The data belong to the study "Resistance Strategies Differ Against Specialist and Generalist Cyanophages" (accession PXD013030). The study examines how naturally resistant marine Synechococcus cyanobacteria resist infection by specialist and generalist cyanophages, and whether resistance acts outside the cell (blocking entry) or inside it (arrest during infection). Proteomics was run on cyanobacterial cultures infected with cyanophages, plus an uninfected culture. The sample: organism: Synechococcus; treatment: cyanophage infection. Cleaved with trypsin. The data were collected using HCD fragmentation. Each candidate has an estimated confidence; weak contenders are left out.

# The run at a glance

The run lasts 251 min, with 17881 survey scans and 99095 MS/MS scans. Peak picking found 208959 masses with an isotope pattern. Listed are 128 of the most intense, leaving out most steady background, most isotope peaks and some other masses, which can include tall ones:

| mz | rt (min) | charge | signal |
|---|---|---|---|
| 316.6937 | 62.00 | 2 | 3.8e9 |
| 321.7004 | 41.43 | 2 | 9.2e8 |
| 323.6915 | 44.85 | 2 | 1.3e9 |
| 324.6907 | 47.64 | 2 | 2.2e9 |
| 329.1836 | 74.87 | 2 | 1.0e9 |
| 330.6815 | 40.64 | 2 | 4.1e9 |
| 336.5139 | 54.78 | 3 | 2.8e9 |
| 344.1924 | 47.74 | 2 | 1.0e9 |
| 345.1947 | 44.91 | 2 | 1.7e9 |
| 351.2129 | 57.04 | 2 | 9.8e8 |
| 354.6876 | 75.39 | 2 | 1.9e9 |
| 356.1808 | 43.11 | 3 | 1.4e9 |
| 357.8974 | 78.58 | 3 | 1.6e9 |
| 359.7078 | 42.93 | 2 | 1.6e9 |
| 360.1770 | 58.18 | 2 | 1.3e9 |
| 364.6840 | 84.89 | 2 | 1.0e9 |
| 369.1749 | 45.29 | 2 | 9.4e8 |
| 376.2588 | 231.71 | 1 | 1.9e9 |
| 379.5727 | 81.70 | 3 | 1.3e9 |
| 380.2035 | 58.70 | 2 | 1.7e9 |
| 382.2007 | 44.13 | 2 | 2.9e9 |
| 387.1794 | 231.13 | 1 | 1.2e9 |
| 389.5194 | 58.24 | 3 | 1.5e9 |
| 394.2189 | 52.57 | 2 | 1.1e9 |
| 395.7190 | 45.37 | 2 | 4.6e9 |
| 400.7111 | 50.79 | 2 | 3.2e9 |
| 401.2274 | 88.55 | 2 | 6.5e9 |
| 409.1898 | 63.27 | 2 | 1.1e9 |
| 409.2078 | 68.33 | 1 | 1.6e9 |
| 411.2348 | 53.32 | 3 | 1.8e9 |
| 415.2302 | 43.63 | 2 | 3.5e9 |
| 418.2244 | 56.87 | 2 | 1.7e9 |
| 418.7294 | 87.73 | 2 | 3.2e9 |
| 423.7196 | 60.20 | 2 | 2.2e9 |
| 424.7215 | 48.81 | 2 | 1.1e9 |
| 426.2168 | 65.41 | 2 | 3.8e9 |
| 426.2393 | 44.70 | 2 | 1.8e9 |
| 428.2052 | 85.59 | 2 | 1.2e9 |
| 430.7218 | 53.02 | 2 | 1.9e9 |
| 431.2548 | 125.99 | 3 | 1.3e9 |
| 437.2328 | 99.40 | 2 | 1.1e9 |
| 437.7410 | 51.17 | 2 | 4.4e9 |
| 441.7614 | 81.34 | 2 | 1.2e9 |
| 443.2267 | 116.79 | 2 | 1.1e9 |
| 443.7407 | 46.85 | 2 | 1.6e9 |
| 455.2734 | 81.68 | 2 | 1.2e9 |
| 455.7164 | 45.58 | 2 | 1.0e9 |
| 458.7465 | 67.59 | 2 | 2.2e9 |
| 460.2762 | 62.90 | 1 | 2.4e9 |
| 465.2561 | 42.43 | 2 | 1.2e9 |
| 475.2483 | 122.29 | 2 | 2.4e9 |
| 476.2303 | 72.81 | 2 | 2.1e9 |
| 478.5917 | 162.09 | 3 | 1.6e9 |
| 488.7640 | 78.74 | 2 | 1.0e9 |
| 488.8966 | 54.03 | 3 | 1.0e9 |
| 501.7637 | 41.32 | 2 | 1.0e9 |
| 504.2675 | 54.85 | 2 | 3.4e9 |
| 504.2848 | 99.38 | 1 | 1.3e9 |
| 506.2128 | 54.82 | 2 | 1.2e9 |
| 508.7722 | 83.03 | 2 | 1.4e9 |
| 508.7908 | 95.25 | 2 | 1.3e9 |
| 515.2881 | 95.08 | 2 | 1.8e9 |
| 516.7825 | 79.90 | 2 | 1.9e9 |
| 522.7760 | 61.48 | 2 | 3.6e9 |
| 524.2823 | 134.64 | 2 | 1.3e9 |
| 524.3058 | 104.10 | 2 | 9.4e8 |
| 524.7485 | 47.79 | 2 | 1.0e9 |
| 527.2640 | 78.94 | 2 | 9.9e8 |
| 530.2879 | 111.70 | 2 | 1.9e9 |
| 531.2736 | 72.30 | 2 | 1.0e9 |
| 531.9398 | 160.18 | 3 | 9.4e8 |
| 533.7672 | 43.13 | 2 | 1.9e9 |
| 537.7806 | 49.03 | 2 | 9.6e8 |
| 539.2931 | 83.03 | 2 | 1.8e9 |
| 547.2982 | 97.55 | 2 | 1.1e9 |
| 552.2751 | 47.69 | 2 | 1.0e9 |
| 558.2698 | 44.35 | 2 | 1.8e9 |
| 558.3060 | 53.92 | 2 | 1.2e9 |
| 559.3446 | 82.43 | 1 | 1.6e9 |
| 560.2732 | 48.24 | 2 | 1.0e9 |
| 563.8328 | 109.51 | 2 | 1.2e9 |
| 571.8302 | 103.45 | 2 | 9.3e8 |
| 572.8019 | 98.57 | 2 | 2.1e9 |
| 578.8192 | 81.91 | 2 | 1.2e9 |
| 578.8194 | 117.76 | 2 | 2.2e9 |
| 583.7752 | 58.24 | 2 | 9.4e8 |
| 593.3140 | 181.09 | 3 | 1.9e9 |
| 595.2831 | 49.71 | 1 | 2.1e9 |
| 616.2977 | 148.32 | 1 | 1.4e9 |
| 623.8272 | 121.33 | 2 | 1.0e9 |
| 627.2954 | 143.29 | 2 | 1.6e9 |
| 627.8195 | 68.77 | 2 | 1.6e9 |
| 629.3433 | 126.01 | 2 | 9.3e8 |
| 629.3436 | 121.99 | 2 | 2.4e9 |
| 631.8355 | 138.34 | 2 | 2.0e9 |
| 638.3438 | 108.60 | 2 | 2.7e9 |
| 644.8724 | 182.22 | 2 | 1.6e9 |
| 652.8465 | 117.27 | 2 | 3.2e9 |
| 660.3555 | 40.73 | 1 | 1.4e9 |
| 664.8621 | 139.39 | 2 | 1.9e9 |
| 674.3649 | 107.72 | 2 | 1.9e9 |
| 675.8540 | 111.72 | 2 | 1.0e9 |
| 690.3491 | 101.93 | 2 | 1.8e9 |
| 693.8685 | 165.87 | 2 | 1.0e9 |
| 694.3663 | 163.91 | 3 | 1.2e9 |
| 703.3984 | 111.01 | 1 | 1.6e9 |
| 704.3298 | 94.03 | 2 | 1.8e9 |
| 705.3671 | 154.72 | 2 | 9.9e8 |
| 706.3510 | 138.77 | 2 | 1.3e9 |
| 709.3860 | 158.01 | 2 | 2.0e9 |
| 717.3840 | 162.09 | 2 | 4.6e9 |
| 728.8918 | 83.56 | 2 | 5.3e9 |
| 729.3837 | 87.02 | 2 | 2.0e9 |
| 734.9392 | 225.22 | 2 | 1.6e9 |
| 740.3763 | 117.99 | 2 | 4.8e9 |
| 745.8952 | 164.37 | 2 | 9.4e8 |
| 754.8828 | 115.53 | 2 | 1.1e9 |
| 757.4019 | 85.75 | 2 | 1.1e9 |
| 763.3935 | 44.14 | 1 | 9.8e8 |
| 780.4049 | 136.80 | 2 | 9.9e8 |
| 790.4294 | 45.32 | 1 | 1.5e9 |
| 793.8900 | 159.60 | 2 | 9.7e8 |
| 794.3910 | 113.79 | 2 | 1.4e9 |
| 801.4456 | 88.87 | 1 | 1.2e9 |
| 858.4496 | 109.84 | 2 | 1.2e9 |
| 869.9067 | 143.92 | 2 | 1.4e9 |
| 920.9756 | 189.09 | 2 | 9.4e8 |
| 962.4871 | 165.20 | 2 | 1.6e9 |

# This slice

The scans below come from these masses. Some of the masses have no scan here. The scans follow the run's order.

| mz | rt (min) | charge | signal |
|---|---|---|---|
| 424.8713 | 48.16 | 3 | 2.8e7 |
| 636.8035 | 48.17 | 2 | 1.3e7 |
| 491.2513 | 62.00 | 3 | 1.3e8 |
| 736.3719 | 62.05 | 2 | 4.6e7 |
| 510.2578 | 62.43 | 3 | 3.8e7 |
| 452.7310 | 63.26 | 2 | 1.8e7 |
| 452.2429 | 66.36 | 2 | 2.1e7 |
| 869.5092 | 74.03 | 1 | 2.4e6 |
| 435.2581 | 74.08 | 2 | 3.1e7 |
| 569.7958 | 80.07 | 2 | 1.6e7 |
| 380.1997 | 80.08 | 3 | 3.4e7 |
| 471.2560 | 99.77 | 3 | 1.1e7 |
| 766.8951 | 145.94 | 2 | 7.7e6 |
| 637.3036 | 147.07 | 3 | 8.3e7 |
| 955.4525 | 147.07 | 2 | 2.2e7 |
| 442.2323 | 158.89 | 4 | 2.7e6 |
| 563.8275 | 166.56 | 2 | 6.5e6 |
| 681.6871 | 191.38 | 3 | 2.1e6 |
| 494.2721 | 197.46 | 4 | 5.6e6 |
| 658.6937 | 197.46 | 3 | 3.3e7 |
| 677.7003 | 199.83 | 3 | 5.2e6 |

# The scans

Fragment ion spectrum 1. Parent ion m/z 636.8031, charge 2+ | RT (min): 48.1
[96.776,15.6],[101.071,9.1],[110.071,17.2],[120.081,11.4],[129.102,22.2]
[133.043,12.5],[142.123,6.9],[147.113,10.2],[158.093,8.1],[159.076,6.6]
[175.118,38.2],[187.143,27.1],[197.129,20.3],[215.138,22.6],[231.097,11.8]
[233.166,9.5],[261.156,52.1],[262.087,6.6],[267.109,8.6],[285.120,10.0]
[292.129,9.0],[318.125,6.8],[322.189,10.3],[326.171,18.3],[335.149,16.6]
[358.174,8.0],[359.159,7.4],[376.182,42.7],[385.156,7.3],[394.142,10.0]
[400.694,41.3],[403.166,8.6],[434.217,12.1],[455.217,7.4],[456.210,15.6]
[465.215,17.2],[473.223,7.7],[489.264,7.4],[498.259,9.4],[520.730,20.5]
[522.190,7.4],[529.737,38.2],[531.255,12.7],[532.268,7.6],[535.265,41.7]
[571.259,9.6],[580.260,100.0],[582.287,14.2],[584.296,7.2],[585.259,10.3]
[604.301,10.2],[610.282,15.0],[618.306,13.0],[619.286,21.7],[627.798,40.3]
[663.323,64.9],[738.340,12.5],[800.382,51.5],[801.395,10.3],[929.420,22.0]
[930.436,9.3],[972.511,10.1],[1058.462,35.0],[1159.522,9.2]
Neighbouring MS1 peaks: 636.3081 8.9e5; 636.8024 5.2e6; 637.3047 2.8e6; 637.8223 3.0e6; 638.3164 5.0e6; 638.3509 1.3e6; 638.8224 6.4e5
Sequence: ITEEHQTVC(cam)R
Confidence: very strong, 99%
Labelled peaks: 175.118: y1, 335.149: y2, 434.217: y3, 535.265: y4, 663.323: y5, 800.382: y6, 400.694: y6^2, 929.420: y7, 465.215: y7^2, 1058.462: y8, 529.737: y8^2, 1159.522: y9, 580.260: y9^2, 215.138: b2, 473.223: b4, 610.282: b5, 738.340: b6, 158.093: y1-NH3, 318.125: y2-NH3, 456.210: y7-H2O^2, 520.730: y8-H2O^2, 571.259: y9-H2O^2, 197.129: b2-H2O, 326.171: b3-H2O, 455.217: b4-H2O, 187.143: a2, 582.287: a5, 627.798: parent-H2O^2, 231.097: internal TE, 267.109: internal EH, 101.071: immonium Q, 110.071: immonium H, 133.043: immonium C(cam)

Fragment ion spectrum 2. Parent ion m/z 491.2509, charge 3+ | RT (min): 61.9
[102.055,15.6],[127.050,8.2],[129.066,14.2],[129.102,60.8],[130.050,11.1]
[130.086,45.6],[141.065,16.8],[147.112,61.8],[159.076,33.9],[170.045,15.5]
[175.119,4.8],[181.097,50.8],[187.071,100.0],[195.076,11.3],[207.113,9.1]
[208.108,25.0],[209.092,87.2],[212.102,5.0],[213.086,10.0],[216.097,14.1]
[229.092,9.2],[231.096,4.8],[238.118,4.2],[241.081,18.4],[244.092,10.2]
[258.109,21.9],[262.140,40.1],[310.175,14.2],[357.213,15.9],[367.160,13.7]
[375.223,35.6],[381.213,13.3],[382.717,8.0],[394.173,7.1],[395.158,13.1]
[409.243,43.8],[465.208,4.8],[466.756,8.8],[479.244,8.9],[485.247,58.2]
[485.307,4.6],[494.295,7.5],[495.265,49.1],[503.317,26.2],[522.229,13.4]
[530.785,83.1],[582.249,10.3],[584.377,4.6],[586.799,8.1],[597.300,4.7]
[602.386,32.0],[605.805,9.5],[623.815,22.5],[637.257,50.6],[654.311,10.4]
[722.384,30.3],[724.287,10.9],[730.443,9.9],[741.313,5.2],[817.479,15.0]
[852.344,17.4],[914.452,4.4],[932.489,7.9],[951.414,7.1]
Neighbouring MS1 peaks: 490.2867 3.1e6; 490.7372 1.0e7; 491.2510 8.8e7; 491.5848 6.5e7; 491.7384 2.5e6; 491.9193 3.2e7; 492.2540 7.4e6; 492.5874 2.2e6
Sequence: QPGEAGDSQVKIDK
Confidence: very strong, 99%
Labelled peaks: 147.112: y1, 262.140: y2, 375.223: y3, 503.317: y4, 602.386: y5, 730.443: y6, 817.479: y7, 409.243: y7^2, 466.756: y8^2, 495.265: y9^2, 530.785: y10^2, 623.815: y12^2, 605.805: b12^2, 129.102: y1-H2O, 130.086: y1-NH3, 357.213: y3-H2O, 485.307: y4-H2O, 584.377: y5-H2O, 208.108: b2-H2O, 209.092: b2-NH3, 394.173: b4-H2O, 395.158: b4-NH3, 465.208: b5-H2O, 522.229: b6-H2O, 637.257: b7-H2O, 724.287: b8-H2O, 852.344: b9-H2O, 951.414: b10-H2O, 654.311: b13-H2O^2, 485.247: parent-H2O^3, 129.066: internal AG, 159.076: internal GE-CO, 187.071: internal GE, 216.097: internal SQ, 244.092: internal AGD, 258.109: internal GEA, 102.055: immonium E

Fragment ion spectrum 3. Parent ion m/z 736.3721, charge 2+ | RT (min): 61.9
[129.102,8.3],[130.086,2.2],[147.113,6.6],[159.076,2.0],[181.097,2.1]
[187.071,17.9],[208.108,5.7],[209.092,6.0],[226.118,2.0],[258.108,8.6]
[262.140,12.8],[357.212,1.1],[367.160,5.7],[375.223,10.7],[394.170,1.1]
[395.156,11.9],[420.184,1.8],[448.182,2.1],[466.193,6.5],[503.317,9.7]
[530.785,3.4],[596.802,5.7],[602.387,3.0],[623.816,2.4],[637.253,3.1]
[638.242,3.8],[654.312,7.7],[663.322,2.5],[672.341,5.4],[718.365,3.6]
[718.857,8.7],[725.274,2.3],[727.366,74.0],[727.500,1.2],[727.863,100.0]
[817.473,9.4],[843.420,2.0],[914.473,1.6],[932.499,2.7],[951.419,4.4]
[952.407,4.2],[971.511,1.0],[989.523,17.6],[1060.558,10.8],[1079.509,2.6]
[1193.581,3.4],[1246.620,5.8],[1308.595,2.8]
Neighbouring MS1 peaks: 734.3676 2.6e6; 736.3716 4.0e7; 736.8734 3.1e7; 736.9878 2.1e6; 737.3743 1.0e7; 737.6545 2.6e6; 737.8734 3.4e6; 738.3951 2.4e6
Same neutral mass as scan 2, at another charge and at about the same time. The peaks in common include that scan's y1, y2, y3, y4, y5, y7, y10^2 and y12^2.
Sequence: QPGEAGDSQVKIDK
Confidence: very strong, 99%
Labelled peaks: 147.113: y1, 262.140: y2, 375.223: y3, 503.317: y4, 602.387: y5, 817.473: y7, 932.499: y8, 989.523: y9, 1060.558: y10, 530.785: y10^2, 1246.620: y12, 623.816: y12^2, 672.341: y13^2, 226.118: b2, 663.322: b13^2, 129.102: y1-H2O, 130.086: y1-NH3, 357.212: y3-H2O, 971.511: y9-H2O, 208.108: b2-H2O, 209.092: b2-NH3, 394.170: b4-H2O, 395.156: b4-NH3, 466.193: b5-NH3, 637.253: b7-H2O, 638.242: b7-NH3, 725.274: b8-NH3, 951.419: b10-H2O, 952.407: b10-NH3, 1079.509: b11-H2O, 1193.581: b12-NH3, 596.802: b12-H2O^2, 1308.595: b13-NH3, 654.312: b13-H2O^2, 727.366: parent-H2O^2, 727.863: parent-NH3^2, 159.076: internal GE-CO, 187.071: internal GE, 258.108: internal GEA

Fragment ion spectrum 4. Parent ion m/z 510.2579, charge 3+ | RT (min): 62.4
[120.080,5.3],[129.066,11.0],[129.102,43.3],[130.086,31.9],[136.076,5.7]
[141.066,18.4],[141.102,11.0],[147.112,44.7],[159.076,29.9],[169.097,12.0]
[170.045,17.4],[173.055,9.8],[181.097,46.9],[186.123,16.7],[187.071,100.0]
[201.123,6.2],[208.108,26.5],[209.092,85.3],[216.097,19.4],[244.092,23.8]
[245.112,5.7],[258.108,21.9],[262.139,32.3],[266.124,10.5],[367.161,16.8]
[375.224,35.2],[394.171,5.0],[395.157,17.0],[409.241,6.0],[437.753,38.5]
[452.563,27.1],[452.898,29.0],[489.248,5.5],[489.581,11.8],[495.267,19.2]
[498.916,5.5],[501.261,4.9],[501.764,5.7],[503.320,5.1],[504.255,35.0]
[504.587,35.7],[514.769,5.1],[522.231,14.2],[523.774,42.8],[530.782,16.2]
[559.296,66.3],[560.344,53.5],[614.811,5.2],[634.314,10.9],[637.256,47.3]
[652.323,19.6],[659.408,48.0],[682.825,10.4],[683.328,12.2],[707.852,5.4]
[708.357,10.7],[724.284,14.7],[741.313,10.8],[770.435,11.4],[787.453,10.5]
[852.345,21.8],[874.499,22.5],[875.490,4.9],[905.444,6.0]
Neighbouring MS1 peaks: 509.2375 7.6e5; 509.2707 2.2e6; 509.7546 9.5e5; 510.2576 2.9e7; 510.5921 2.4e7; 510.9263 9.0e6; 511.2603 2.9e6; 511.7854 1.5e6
Against scan 2, the neutral mass is about 57.02 Da heavier. Shared peaks include scan 2's y1, y2 and y3. Moved by the same mass, divided by the ion's charge: that scan's b12^2 to 634.314, y4 to 560.344, y5 to 659.408, y7 to 874.499, y7^2 to 437.753.
Sequence: QPGEAGDSQVK(cam)IDK
Confidence: moderate, 75%
Runners-up: anything else - very weak, 25%
Labelled peaks: 147.112: y1, 262.139: y2, 375.224: y3, 560.344: y4, 659.408: y5, 874.499: y7, 437.753: y7^2, 495.267: y8^2, 523.774: y9^2, 559.296: y10^2, 652.323: y12^2, 634.314: b12^2, 129.102: y1-H2O, 130.086: y1-NH3, 245.112: y2-NH3, 770.435: y6-NH3, 514.769: y9-H2O^2, 614.811: y11-H2O^2, 208.108: b2-H2O, 209.092: b2-NH3, 394.171: b4-H2O, 395.157: b4-NH3, 522.231: b6-H2O, 637.256: b7-H2O, 724.284: b8-H2O, 852.345: b9-H2O, 682.825: b13-H2O^2, 504.255: parent-H2O^3, 504.587: parent-NH3^3, 129.066: internal AG, 159.076: internal GE-CO, 173.055: internal GD, 187.071: internal GE, 216.097: internal SQ, 244.092: internal AGD, 258.108: internal GEA, 683.328: b13-H2O^2 M+1

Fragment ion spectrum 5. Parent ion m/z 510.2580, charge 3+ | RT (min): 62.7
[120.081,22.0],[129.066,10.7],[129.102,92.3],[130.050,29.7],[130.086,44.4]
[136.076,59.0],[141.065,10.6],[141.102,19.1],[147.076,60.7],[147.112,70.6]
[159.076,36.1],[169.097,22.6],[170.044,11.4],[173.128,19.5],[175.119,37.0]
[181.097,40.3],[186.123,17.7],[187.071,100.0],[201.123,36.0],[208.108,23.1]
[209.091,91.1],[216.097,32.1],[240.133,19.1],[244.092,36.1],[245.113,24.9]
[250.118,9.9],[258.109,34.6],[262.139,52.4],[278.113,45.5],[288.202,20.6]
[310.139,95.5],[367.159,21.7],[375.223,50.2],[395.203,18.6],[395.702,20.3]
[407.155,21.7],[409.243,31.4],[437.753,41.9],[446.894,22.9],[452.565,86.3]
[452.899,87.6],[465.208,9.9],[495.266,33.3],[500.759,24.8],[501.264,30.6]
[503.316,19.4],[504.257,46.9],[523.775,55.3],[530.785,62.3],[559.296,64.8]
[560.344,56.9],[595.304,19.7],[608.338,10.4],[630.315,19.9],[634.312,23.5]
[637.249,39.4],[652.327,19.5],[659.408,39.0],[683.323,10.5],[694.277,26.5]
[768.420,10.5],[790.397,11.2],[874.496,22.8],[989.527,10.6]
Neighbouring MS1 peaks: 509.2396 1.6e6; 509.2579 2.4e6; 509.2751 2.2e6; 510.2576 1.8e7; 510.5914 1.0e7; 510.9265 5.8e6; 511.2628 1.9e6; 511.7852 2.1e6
Compared with scan 2, the neutral mass is about 57.02 Da heavier. The peaks in common include scan 2's y1, y2 and y3. Moved by the same mass, divided by the ion's charge: that scan's b12^2 to 634.312, y4 to 560.344, y5 to 659.408, y7 to 874.496, y7^2 to 437.753.
Sequence: QPGEAGDSQVK(cam)IDK
Confidence: moderate, 70%
Runners-up: anything else - very weak, 30%
Labelled peaks: 147.112: y1, 262.139: y2, 375.223: y3, 560.344: y4, 659.408: y5, 874.496: y7, 437.753: y7^2, 989.527: y8, 495.266: y8^2, 523.775: y9^2, 559.296: y10^2, 652.327: y12^2, 634.312: b12^2, 129.102: y1-H2O, 130.086: y1-NH3, 245.113: y2-NH3, 208.108: b2-H2O, 209.091: b2-NH3, 465.208: b5-H2O, 683.323: b13-NH3^2, 504.257: parent-H2O^3, 244.092: internal AGD, 258.109: internal GEA

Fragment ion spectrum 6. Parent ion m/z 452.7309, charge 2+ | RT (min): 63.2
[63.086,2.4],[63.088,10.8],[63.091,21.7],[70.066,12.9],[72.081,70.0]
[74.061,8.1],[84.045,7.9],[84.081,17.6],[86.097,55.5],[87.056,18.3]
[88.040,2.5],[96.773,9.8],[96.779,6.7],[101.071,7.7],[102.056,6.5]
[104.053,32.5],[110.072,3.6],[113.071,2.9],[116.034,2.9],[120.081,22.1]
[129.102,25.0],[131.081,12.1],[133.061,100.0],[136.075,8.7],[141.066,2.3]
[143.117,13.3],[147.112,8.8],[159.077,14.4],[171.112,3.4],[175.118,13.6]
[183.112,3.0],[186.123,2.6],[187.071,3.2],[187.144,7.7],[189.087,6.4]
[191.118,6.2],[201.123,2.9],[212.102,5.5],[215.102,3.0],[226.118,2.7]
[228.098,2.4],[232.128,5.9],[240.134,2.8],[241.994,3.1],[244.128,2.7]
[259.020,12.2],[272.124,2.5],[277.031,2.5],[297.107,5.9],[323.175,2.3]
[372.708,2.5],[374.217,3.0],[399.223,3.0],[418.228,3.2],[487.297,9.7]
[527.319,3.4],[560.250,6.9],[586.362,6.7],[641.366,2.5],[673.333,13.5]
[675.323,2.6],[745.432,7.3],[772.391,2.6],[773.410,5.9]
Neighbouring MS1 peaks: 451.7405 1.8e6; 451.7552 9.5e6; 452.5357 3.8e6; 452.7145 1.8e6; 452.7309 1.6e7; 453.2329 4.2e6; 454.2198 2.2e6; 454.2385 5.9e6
Sequence: MNKADLVN
Confidence: strong, 90%
Labelled peaks: 133.061: y1, 232.128: y2, 773.410: y7, 560.250: b5, 673.333: b6, 772.391: b7, 116.034: y1-NH3, 215.102: y2-NH3, 641.366: y6-H2O, 159.077: internal AD-CO, 187.071: internal AD, 399.223: internal ADLV, 72.081: immonium V, 84.081: immonium K-NH3, 86.097: immonium L/I, 87.056: immonium N, 88.040: immonium D, 104.053: immonium M

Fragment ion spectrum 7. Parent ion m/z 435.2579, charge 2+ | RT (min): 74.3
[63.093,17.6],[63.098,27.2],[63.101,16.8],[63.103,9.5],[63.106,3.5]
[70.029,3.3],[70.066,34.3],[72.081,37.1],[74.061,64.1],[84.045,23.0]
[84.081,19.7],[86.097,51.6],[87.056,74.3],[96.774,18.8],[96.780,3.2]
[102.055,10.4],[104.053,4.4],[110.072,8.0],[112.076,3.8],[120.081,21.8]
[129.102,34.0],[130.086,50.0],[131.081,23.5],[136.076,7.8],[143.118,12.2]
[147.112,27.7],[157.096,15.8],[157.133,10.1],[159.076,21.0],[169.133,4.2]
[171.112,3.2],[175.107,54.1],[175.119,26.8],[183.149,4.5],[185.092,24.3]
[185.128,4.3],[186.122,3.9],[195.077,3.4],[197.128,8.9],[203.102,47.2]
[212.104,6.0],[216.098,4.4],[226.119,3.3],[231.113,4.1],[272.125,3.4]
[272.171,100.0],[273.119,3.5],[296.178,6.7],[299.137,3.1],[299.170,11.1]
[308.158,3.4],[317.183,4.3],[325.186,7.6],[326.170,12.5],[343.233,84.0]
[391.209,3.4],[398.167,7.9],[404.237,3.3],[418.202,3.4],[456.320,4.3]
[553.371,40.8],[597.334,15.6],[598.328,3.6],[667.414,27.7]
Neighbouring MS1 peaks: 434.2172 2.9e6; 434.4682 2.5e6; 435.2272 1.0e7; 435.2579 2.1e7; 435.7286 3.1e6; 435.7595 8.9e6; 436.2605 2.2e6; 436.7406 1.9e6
Sequence: TTNPIPVK
Confidence: very strong, 99%
Labelled peaks: 147.112: y1, 343.233: y3, 456.320: y4, 553.371: y5, 667.414: y6, 203.102: b2, 129.102: y1-H2O, 130.086: y1-NH3, 185.092: b2-H2O, 299.137: b3-H2O, 74.061: a1, 175.107: a2, 169.133: internal PV-CO, 197.128: internal PV, 212.104: internal NP, 216.098: internal TN, 325.186: internal NPI, 70.066: immonium P, 72.081: immonium V, 84.081: immonium K-NH3, 86.097: immonium L/I, 87.056: immonium N

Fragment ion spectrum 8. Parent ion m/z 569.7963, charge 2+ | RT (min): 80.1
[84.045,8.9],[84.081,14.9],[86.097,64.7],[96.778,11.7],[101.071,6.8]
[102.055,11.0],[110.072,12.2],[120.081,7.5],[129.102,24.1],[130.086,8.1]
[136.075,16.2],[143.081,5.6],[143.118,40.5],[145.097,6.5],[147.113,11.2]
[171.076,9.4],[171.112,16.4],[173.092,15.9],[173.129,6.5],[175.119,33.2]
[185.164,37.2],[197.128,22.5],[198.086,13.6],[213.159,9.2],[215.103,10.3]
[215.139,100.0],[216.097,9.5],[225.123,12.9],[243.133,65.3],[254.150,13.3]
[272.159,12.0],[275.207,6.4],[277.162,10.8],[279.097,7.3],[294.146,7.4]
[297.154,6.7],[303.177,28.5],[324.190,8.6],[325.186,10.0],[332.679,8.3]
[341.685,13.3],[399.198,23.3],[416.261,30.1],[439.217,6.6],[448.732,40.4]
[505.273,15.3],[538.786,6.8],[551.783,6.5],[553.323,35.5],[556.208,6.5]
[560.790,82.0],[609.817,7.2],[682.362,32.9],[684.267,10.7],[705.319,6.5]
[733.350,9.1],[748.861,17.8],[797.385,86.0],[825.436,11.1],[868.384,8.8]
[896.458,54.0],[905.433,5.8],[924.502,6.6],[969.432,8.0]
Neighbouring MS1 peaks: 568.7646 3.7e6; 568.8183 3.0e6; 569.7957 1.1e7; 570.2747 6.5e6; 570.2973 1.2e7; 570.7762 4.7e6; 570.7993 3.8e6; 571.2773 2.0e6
Sequence: ELVDEHLQR
Confidence: very strong, 99%
Labelled peaks: 175.119: y1, 303.177: y2, 416.261: y3, 553.323: y4, 277.162: y4^2, 682.362: y5, 341.685: y5^2, 797.385: y6, 399.198: y6^2, 896.458: y7, 448.732: y7^2, 505.273: y8^2, 243.133: b2, 332.679: y5-H2O^2, 225.123: b2-H2O, 324.190: b3-H2O, 439.217: b4-H2O, 705.319: b6-H2O, 102.055: a1, 215.139: a2, 560.790: parent-H2O^2, 185.164: internal LV-CO, 213.159: internal LV, 215.103: internal VD, 84.045: immonium E-H2O, 86.097: immonium L/I, 101.071: immonium Q, 110.072: immonium H
Probably co-isolated: GITALQM(ox)DM(ox)K [z=2] - 147.113: y1, 171.112: b2, 272.159: b3, 294.146: y2, 556.208: y4, 684.267: y5, 868.384: y7, 969.432: y8

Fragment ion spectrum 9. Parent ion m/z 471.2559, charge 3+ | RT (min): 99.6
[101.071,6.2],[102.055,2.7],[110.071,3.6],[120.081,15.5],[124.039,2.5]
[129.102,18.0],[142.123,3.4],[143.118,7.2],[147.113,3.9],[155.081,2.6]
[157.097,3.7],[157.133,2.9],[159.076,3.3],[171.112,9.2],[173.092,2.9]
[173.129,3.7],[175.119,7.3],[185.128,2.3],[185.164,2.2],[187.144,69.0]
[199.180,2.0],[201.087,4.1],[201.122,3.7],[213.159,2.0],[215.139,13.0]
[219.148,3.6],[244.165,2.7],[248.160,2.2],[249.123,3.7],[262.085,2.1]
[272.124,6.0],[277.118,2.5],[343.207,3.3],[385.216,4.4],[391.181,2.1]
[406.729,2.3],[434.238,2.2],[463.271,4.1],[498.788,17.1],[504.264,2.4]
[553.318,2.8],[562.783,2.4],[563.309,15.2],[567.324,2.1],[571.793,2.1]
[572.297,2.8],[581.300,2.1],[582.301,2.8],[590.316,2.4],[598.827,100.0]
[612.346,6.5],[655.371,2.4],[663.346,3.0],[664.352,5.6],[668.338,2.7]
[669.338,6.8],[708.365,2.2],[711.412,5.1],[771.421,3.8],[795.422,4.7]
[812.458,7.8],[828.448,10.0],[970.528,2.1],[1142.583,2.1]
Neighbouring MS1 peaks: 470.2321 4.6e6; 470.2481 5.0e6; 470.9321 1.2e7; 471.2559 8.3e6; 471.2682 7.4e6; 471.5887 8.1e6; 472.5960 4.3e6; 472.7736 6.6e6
Sequence: LGVGDSATVNLHTK
Confidence: strong, 90%
Labelled peaks: 147.113: y1, 248.160: y2, 385.216: y3, 612.346: y5, 711.412: y6, 812.458: y7, 406.729: y7^2, 970.528: y9, 1142.583: y11, 571.793: y11^2, 171.112: b2, 129.102: y1-H2O, 562.783: y11-H2O^2, 143.118: a2, 110.071: immonium H, 572.297: y11^2 M+1

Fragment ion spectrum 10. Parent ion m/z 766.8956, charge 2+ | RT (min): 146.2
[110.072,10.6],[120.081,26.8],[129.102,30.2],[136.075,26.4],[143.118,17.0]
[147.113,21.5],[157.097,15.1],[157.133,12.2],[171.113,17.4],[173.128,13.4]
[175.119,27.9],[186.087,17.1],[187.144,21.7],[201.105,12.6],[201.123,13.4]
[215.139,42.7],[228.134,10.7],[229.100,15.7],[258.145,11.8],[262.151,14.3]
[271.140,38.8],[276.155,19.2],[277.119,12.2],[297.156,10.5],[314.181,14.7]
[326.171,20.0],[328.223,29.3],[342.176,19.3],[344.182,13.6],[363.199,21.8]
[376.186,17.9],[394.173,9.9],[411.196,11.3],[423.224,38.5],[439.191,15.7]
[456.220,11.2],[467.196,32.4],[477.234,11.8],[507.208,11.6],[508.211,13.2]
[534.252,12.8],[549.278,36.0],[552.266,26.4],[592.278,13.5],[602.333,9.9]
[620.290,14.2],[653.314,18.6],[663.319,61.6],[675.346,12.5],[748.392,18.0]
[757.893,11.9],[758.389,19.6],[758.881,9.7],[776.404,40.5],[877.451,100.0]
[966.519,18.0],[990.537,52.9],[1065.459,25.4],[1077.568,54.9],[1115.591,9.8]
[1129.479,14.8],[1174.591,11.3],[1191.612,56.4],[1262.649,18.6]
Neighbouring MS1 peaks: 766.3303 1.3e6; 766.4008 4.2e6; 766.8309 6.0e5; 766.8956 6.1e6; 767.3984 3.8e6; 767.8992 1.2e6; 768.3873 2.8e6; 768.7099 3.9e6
Sequence: VGNANSLTINWTSR
Confidence: very strong, 99%
Labelled peaks: 175.119: y1, 262.151: y2, 363.199: y3, 549.278: y4, 663.319: y5, 776.404: y6, 877.451: y7, 990.537: y8, 1077.568: y9, 1191.612: y10, 1262.649: y11, 157.097: b2, 271.140: b3, 342.176: b4, 456.220: b5, 1174.591: y10-NH3, 439.191: b5-NH3, 129.102: a2, 314.181: a4, 757.893: parent-H2O^2, 173.128: internal SL-CO, 186.087: internal NA, 187.144: internal LT-CO, 201.123: internal SL, 215.139: internal LT, 228.134: internal IN, 328.223: internal LTI, 758.389: parent-H2O^2 M+1

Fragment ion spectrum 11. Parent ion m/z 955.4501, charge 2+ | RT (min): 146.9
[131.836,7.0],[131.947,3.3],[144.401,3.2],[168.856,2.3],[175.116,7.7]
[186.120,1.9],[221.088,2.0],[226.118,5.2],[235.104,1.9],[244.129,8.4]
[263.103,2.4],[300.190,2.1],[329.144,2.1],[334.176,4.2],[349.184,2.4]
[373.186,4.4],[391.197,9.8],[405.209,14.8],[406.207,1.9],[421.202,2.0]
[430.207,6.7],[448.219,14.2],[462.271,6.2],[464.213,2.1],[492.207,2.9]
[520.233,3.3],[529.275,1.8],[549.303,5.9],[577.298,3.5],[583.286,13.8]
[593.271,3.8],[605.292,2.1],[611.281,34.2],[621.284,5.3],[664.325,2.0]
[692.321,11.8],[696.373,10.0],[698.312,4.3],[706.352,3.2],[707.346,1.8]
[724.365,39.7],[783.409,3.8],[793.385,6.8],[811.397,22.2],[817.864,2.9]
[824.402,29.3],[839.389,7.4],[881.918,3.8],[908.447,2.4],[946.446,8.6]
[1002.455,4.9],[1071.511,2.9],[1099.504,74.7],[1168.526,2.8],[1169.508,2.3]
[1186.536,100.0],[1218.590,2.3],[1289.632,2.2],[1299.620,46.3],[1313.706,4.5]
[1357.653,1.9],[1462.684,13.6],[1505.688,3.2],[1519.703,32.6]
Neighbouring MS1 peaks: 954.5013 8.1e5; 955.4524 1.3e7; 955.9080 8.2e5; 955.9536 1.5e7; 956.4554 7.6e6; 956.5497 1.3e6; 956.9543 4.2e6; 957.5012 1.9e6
Sequence: FDKGYISPYFATDTER
Confidence: very strong, 99%
Labelled peaks: 405.209: y3, 520.233: y4, 621.284: y5, 692.321: y6, 839.389: y7, 1002.455: y8, 1099.504: y9, 1186.536: y10, 1299.620: y11, 1462.684: y12, 1519.703: y13, 824.402: y14^2, 881.918: y15^2, 263.103: b2, 391.197: b3, 448.219: b4, 611.281: b5, 724.365: b6, 811.397: b7, 908.447: b8, 1071.511: b9, 1218.590: b10, 1505.688: b13, 1168.526: y10-H2O, 1169.508: y10-NH3, 373.186: b3-H2O, 430.207: b4-H2O, 593.271: b5-H2O, 706.352: b6-H2O, 707.346: b6-NH3, 793.385: b7-H2O, 583.286: a5, 696.373: a6, 946.446: parent-H2O^2, 244.129: internal DK, 334.176: internal GYI, 349.184: internal KGY, 462.271: internal KGYI, 464.213: internal DKGY

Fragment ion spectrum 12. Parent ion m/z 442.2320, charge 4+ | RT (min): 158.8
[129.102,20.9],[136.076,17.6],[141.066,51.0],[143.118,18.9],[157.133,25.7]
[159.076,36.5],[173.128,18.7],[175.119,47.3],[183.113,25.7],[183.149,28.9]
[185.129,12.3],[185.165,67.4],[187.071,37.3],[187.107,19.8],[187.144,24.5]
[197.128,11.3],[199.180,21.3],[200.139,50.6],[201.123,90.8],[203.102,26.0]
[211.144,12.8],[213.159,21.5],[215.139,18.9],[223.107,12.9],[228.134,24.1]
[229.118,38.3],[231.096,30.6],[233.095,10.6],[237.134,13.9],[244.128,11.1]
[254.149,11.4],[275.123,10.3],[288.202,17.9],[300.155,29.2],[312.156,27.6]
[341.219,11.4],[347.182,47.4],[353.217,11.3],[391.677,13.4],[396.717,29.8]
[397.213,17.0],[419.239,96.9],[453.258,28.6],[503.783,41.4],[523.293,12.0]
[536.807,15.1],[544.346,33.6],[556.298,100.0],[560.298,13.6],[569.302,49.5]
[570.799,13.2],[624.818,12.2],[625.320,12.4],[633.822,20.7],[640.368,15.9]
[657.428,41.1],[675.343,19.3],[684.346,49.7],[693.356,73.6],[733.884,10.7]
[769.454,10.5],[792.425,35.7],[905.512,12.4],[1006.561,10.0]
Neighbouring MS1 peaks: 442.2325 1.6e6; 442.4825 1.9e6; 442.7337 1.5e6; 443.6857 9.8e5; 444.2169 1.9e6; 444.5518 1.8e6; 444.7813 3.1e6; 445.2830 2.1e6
Sequence: ADLVTEMTLVHHPFR
Confidence: very strong, 99%
Labelled peaks: 175.119: y1, 419.239: y3, 556.298: y4, 693.356: y5, 347.182: y5^2, 792.425: y6, 396.717: y6^2, 905.512: y7, 453.258: y7^2, 1006.561: y8, 503.783: y8^2, 569.302: y9^2, 633.822: y10^2, 684.346: y11^2, 733.884: y12^2, 187.071: b2, 300.155: b3, 560.298: y9-H2O^2, 624.818: y10-H2O^2, 675.343: y11-H2O^2, 159.076: a2, 173.128: internal VT-CO, 183.113: internal VT-H2O, 185.165: internal LV-CO, 187.144: internal TL-CO, 197.128: internal TL-H2O, 201.123: internal VT, 203.102: internal TE-CO, 213.159: internal LV, 215.139: internal TL, 229.118: internal DL, 231.096: internal TE, 233.095: internal MT, 237.134: internal VH, 275.123: internal HH, 625.320: y10-H2O^2 M+1

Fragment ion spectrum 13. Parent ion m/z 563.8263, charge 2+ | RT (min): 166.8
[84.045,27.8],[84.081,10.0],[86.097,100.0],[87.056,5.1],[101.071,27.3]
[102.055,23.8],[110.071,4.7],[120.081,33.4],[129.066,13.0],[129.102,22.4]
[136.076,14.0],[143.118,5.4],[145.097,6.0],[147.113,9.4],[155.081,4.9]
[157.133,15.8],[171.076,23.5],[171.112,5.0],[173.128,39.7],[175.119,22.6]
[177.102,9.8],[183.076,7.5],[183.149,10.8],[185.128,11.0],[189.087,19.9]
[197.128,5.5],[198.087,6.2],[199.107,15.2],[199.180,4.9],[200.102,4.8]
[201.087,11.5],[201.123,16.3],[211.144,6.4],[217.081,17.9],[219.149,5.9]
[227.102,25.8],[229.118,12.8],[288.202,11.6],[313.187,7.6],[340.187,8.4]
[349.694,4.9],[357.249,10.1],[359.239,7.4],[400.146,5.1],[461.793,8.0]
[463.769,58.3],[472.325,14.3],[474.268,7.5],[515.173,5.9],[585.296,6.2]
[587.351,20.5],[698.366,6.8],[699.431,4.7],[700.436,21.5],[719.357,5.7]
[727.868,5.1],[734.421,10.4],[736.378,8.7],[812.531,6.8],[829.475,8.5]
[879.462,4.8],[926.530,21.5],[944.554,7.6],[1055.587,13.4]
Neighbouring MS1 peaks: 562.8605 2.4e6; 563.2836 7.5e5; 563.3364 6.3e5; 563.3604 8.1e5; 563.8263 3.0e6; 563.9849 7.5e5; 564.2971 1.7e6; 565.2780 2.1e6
Sequence: TVPELLDIAR
Confidence: very strong, 99%
Labelled peaks: 175.119: y1, 359.239: y3, 474.268: y4, 587.351: y5, 700.436: y6, 829.475: y7, 926.530: y8, 463.769: y8^2, 201.123: b2, 173.128: a2, 340.187: internal PEL, 84.045: immonium E-H2O, 86.097: immonium L/I, 102.055: immonium E

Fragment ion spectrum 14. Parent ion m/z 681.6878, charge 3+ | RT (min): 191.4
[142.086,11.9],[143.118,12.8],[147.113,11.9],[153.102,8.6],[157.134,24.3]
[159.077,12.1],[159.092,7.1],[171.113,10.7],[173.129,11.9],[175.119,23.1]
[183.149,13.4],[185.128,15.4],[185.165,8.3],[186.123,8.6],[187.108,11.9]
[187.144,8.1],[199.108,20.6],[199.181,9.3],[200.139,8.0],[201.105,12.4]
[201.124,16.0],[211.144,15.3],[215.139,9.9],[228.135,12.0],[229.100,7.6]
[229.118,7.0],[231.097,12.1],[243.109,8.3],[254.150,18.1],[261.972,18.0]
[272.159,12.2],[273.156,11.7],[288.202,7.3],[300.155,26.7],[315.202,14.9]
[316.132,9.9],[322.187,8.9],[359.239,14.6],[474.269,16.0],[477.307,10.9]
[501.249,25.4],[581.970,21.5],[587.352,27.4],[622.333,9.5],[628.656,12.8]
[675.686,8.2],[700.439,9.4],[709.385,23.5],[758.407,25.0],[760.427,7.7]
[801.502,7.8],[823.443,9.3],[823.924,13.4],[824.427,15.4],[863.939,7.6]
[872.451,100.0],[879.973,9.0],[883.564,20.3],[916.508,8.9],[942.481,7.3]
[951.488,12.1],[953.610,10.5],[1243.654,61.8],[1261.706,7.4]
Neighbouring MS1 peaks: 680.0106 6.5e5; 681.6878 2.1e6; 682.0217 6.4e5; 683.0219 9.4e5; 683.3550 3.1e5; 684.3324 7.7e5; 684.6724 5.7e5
Sequence: (ac)-VGTPMSGKPTEDTLIDALR
Confidence: very strong, 99%
Labelled peaks: 175.119: y1, 288.202: y2, 359.239: y3, 474.269: y4, 587.352: y5, 700.439: y6, 916.508: y8, 1243.654: y11, 622.333: y11^2, 758.407: y14^2, 823.924: y15^2, 872.451: y16^2, 581.970: y16^3, 951.488: y18^2, 142.086: b1, 199.108: b2, 300.155: b3, 863.939: y16-NH3^2, 942.481: y18-H2O^2, 171.113: a2, 272.159: a3, 675.686: parent-H2O^3, 157.134: internal AL-CO, 159.077: internal GT, 185.128: internal AL, 186.123: internal GK, 187.144: internal TL-CO, 201.105: internal PM-CO, 201.124: internal ID-CO, 215.139: internal TL, 229.100: internal PM, 229.118: internal ID, 231.097: internal TE, 273.156: internal SGK, 316.132: internal PMS, 501.249: internal PMSGK, 824.427: y15^2 M+1

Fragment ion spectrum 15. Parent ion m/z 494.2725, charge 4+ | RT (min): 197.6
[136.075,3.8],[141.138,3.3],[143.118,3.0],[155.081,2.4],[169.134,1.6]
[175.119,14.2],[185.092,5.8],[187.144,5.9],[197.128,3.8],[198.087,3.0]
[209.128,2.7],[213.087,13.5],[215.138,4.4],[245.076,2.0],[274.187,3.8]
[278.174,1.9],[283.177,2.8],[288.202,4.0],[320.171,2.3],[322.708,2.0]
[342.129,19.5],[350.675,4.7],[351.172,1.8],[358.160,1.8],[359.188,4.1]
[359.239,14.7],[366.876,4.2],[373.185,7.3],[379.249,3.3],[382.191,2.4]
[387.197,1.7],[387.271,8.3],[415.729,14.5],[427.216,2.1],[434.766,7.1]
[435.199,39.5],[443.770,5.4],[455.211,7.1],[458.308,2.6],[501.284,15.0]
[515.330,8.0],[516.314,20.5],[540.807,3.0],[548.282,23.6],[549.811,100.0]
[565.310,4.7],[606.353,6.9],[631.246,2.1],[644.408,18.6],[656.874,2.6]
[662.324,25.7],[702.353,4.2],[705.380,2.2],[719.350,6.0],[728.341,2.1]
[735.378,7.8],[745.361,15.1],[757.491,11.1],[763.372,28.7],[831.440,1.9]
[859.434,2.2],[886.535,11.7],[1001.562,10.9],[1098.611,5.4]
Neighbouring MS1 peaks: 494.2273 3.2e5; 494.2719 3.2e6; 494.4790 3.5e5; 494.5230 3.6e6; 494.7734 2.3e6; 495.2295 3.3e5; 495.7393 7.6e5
Sequence: RYDLNTLPDELKELVR
Confidence: very strong, 99%
Labelled peaks: 175.119: y1, 274.187: y2, 387.271: y3, 516.314: y4, 644.408: y5, 322.708: y5^2, 757.491: y6, 379.249: y6^2, 886.535: y7, 443.770: y7^2, 1001.562: y8, 501.284: y8^2, 1098.611: y9, 549.811: y9^2, 366.876: y9^3, 606.353: y10^2, 656.874: y11^2, 320.171: b2, 435.199: b3, 548.282: b4, 662.324: b5, 763.372: b6, 382.191: b6^2, 434.766: y7-H2O^2, 540.807: y9-H2O^2, 705.380: y12-NH3^2, 745.361: b6-H2O, 373.185: b6-H2O^2, 859.434: b7-NH3, 735.378: a6, 185.092: internal PD-CO, 187.144: internal TL-CO, 197.128: internal TL-H2O, 213.087: internal PD, 215.138: internal TL, 245.076: internal DE, 342.129: internal PDE, 358.160: internal DEL, 427.216: internal TLPD, 455.211: internal LPDE, 136.075: immonium Y

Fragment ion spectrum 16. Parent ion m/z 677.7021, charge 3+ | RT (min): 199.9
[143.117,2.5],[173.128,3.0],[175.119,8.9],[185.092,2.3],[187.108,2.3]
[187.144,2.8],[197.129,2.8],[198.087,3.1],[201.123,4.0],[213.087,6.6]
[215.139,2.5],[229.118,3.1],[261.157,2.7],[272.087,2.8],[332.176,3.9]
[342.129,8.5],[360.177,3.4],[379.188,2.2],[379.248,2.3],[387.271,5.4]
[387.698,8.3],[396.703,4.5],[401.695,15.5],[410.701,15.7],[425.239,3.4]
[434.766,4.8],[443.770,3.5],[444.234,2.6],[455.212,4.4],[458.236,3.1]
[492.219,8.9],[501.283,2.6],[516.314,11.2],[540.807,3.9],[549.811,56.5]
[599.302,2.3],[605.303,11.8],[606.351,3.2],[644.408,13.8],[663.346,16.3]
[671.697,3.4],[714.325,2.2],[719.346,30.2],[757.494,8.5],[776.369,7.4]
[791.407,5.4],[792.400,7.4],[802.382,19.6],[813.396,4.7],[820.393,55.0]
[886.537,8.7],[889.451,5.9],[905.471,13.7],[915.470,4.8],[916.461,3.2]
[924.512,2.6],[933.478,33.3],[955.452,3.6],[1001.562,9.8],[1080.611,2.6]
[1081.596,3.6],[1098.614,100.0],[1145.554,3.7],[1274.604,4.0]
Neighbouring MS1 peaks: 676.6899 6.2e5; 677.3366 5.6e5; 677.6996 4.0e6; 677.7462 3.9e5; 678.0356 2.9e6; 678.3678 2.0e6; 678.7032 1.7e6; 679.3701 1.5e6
Against scan 15, the neutral mass is about 57.02 Da heavier. Recurring here: that scan's y6^2, y7, y7^2, y8, y8^2, y9, y9^2 and y10^2. Shifted by that mass, divided by the ion's charge: scan 15's b3 to 492.219, b4 to 605.303, b5 to 719.346, b6 to 820.393, b6^2 to 410.701.
Sequence: (cam)-RYDLNTLPDELKELVR
Confidence: weak, 60%
Runners-up: RYD(cam)LNTLPDELKELVR - very weak, 10%; anything else - very weak, 30%
Localization is not certain.
Labelled peaks, assuming the first: 175.119: y1, 387.271: y3, 516.314: y4, 644.408: y5, 757.494: y6, 379.248: y6^2, 886.537: y7, 443.770: y7^2, 1001.562: y8, 501.283: y8^2, 1098.614: y9, 549.811: y9^2, 606.351: y10^2, 492.219: b3, 605.303: b4, 719.346: b5, 360.177: b5^2, 820.393: b6, 410.701: b6^2, 933.478: b7, 1145.554: b9, 1274.604: b10, 434.766: y7-H2O^2, 1080.611: y9-H2O, 1081.596: y9-NH3, 540.807: y9-H2O^2, 802.382: b6-H2O, 401.695: b6-H2O^2, 915.470: b7-H2O, 458.236: b7-H2O^2, 792.400: a6, 671.697: parent-H2O^3, 185.092: internal PD-CO, 187.144: internal TL-CO, 197.129: internal TL-H2O, 201.123: internal DL-CO, 213.087: internal PD, 215.139: internal TL, 229.118: internal DL, 342.129: internal PDE, 455.212: internal LPDE

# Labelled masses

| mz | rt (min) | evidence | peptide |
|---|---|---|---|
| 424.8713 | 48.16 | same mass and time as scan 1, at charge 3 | ITEEHQTVC(cam)R |
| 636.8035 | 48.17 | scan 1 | ITEEHQTVC(cam)R |
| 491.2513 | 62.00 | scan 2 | QPGEAGDSQVKIDK |
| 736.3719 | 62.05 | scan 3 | QPGEAGDSQVKIDK |
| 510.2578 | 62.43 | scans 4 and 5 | QPGEAGDSQVK(cam)IDK (uncertain) |
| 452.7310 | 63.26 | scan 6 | MNKADLVN |
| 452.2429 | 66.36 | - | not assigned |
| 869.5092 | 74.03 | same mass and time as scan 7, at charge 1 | TTNPIPVK |
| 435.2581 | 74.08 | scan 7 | TTNPIPVK |
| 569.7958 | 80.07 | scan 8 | ELVDEHLQR |
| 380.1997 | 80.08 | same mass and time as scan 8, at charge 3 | ELVDEHLQR |
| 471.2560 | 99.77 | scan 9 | LGVGDSATVNLHTK |
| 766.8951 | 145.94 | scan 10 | VGNANSLTINWTSR |
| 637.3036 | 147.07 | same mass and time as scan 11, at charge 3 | FDKGYISPYFATDTER |
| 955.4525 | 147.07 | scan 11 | FDKGYISPYFATDTER |
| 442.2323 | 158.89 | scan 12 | ADLVTEMTLVHHPFR |
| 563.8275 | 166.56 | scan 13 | TVPELLDIAR |
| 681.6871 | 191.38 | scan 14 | (ac)-VGTPMSGKPTEDTLIDALR |
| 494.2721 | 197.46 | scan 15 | RYDLNTLPDELKELVR |
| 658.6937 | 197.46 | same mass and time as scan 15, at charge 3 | RYDLNTLPDELKELVR |
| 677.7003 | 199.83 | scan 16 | (cam)-RYDLNTLPDELKELVR (uncertain) |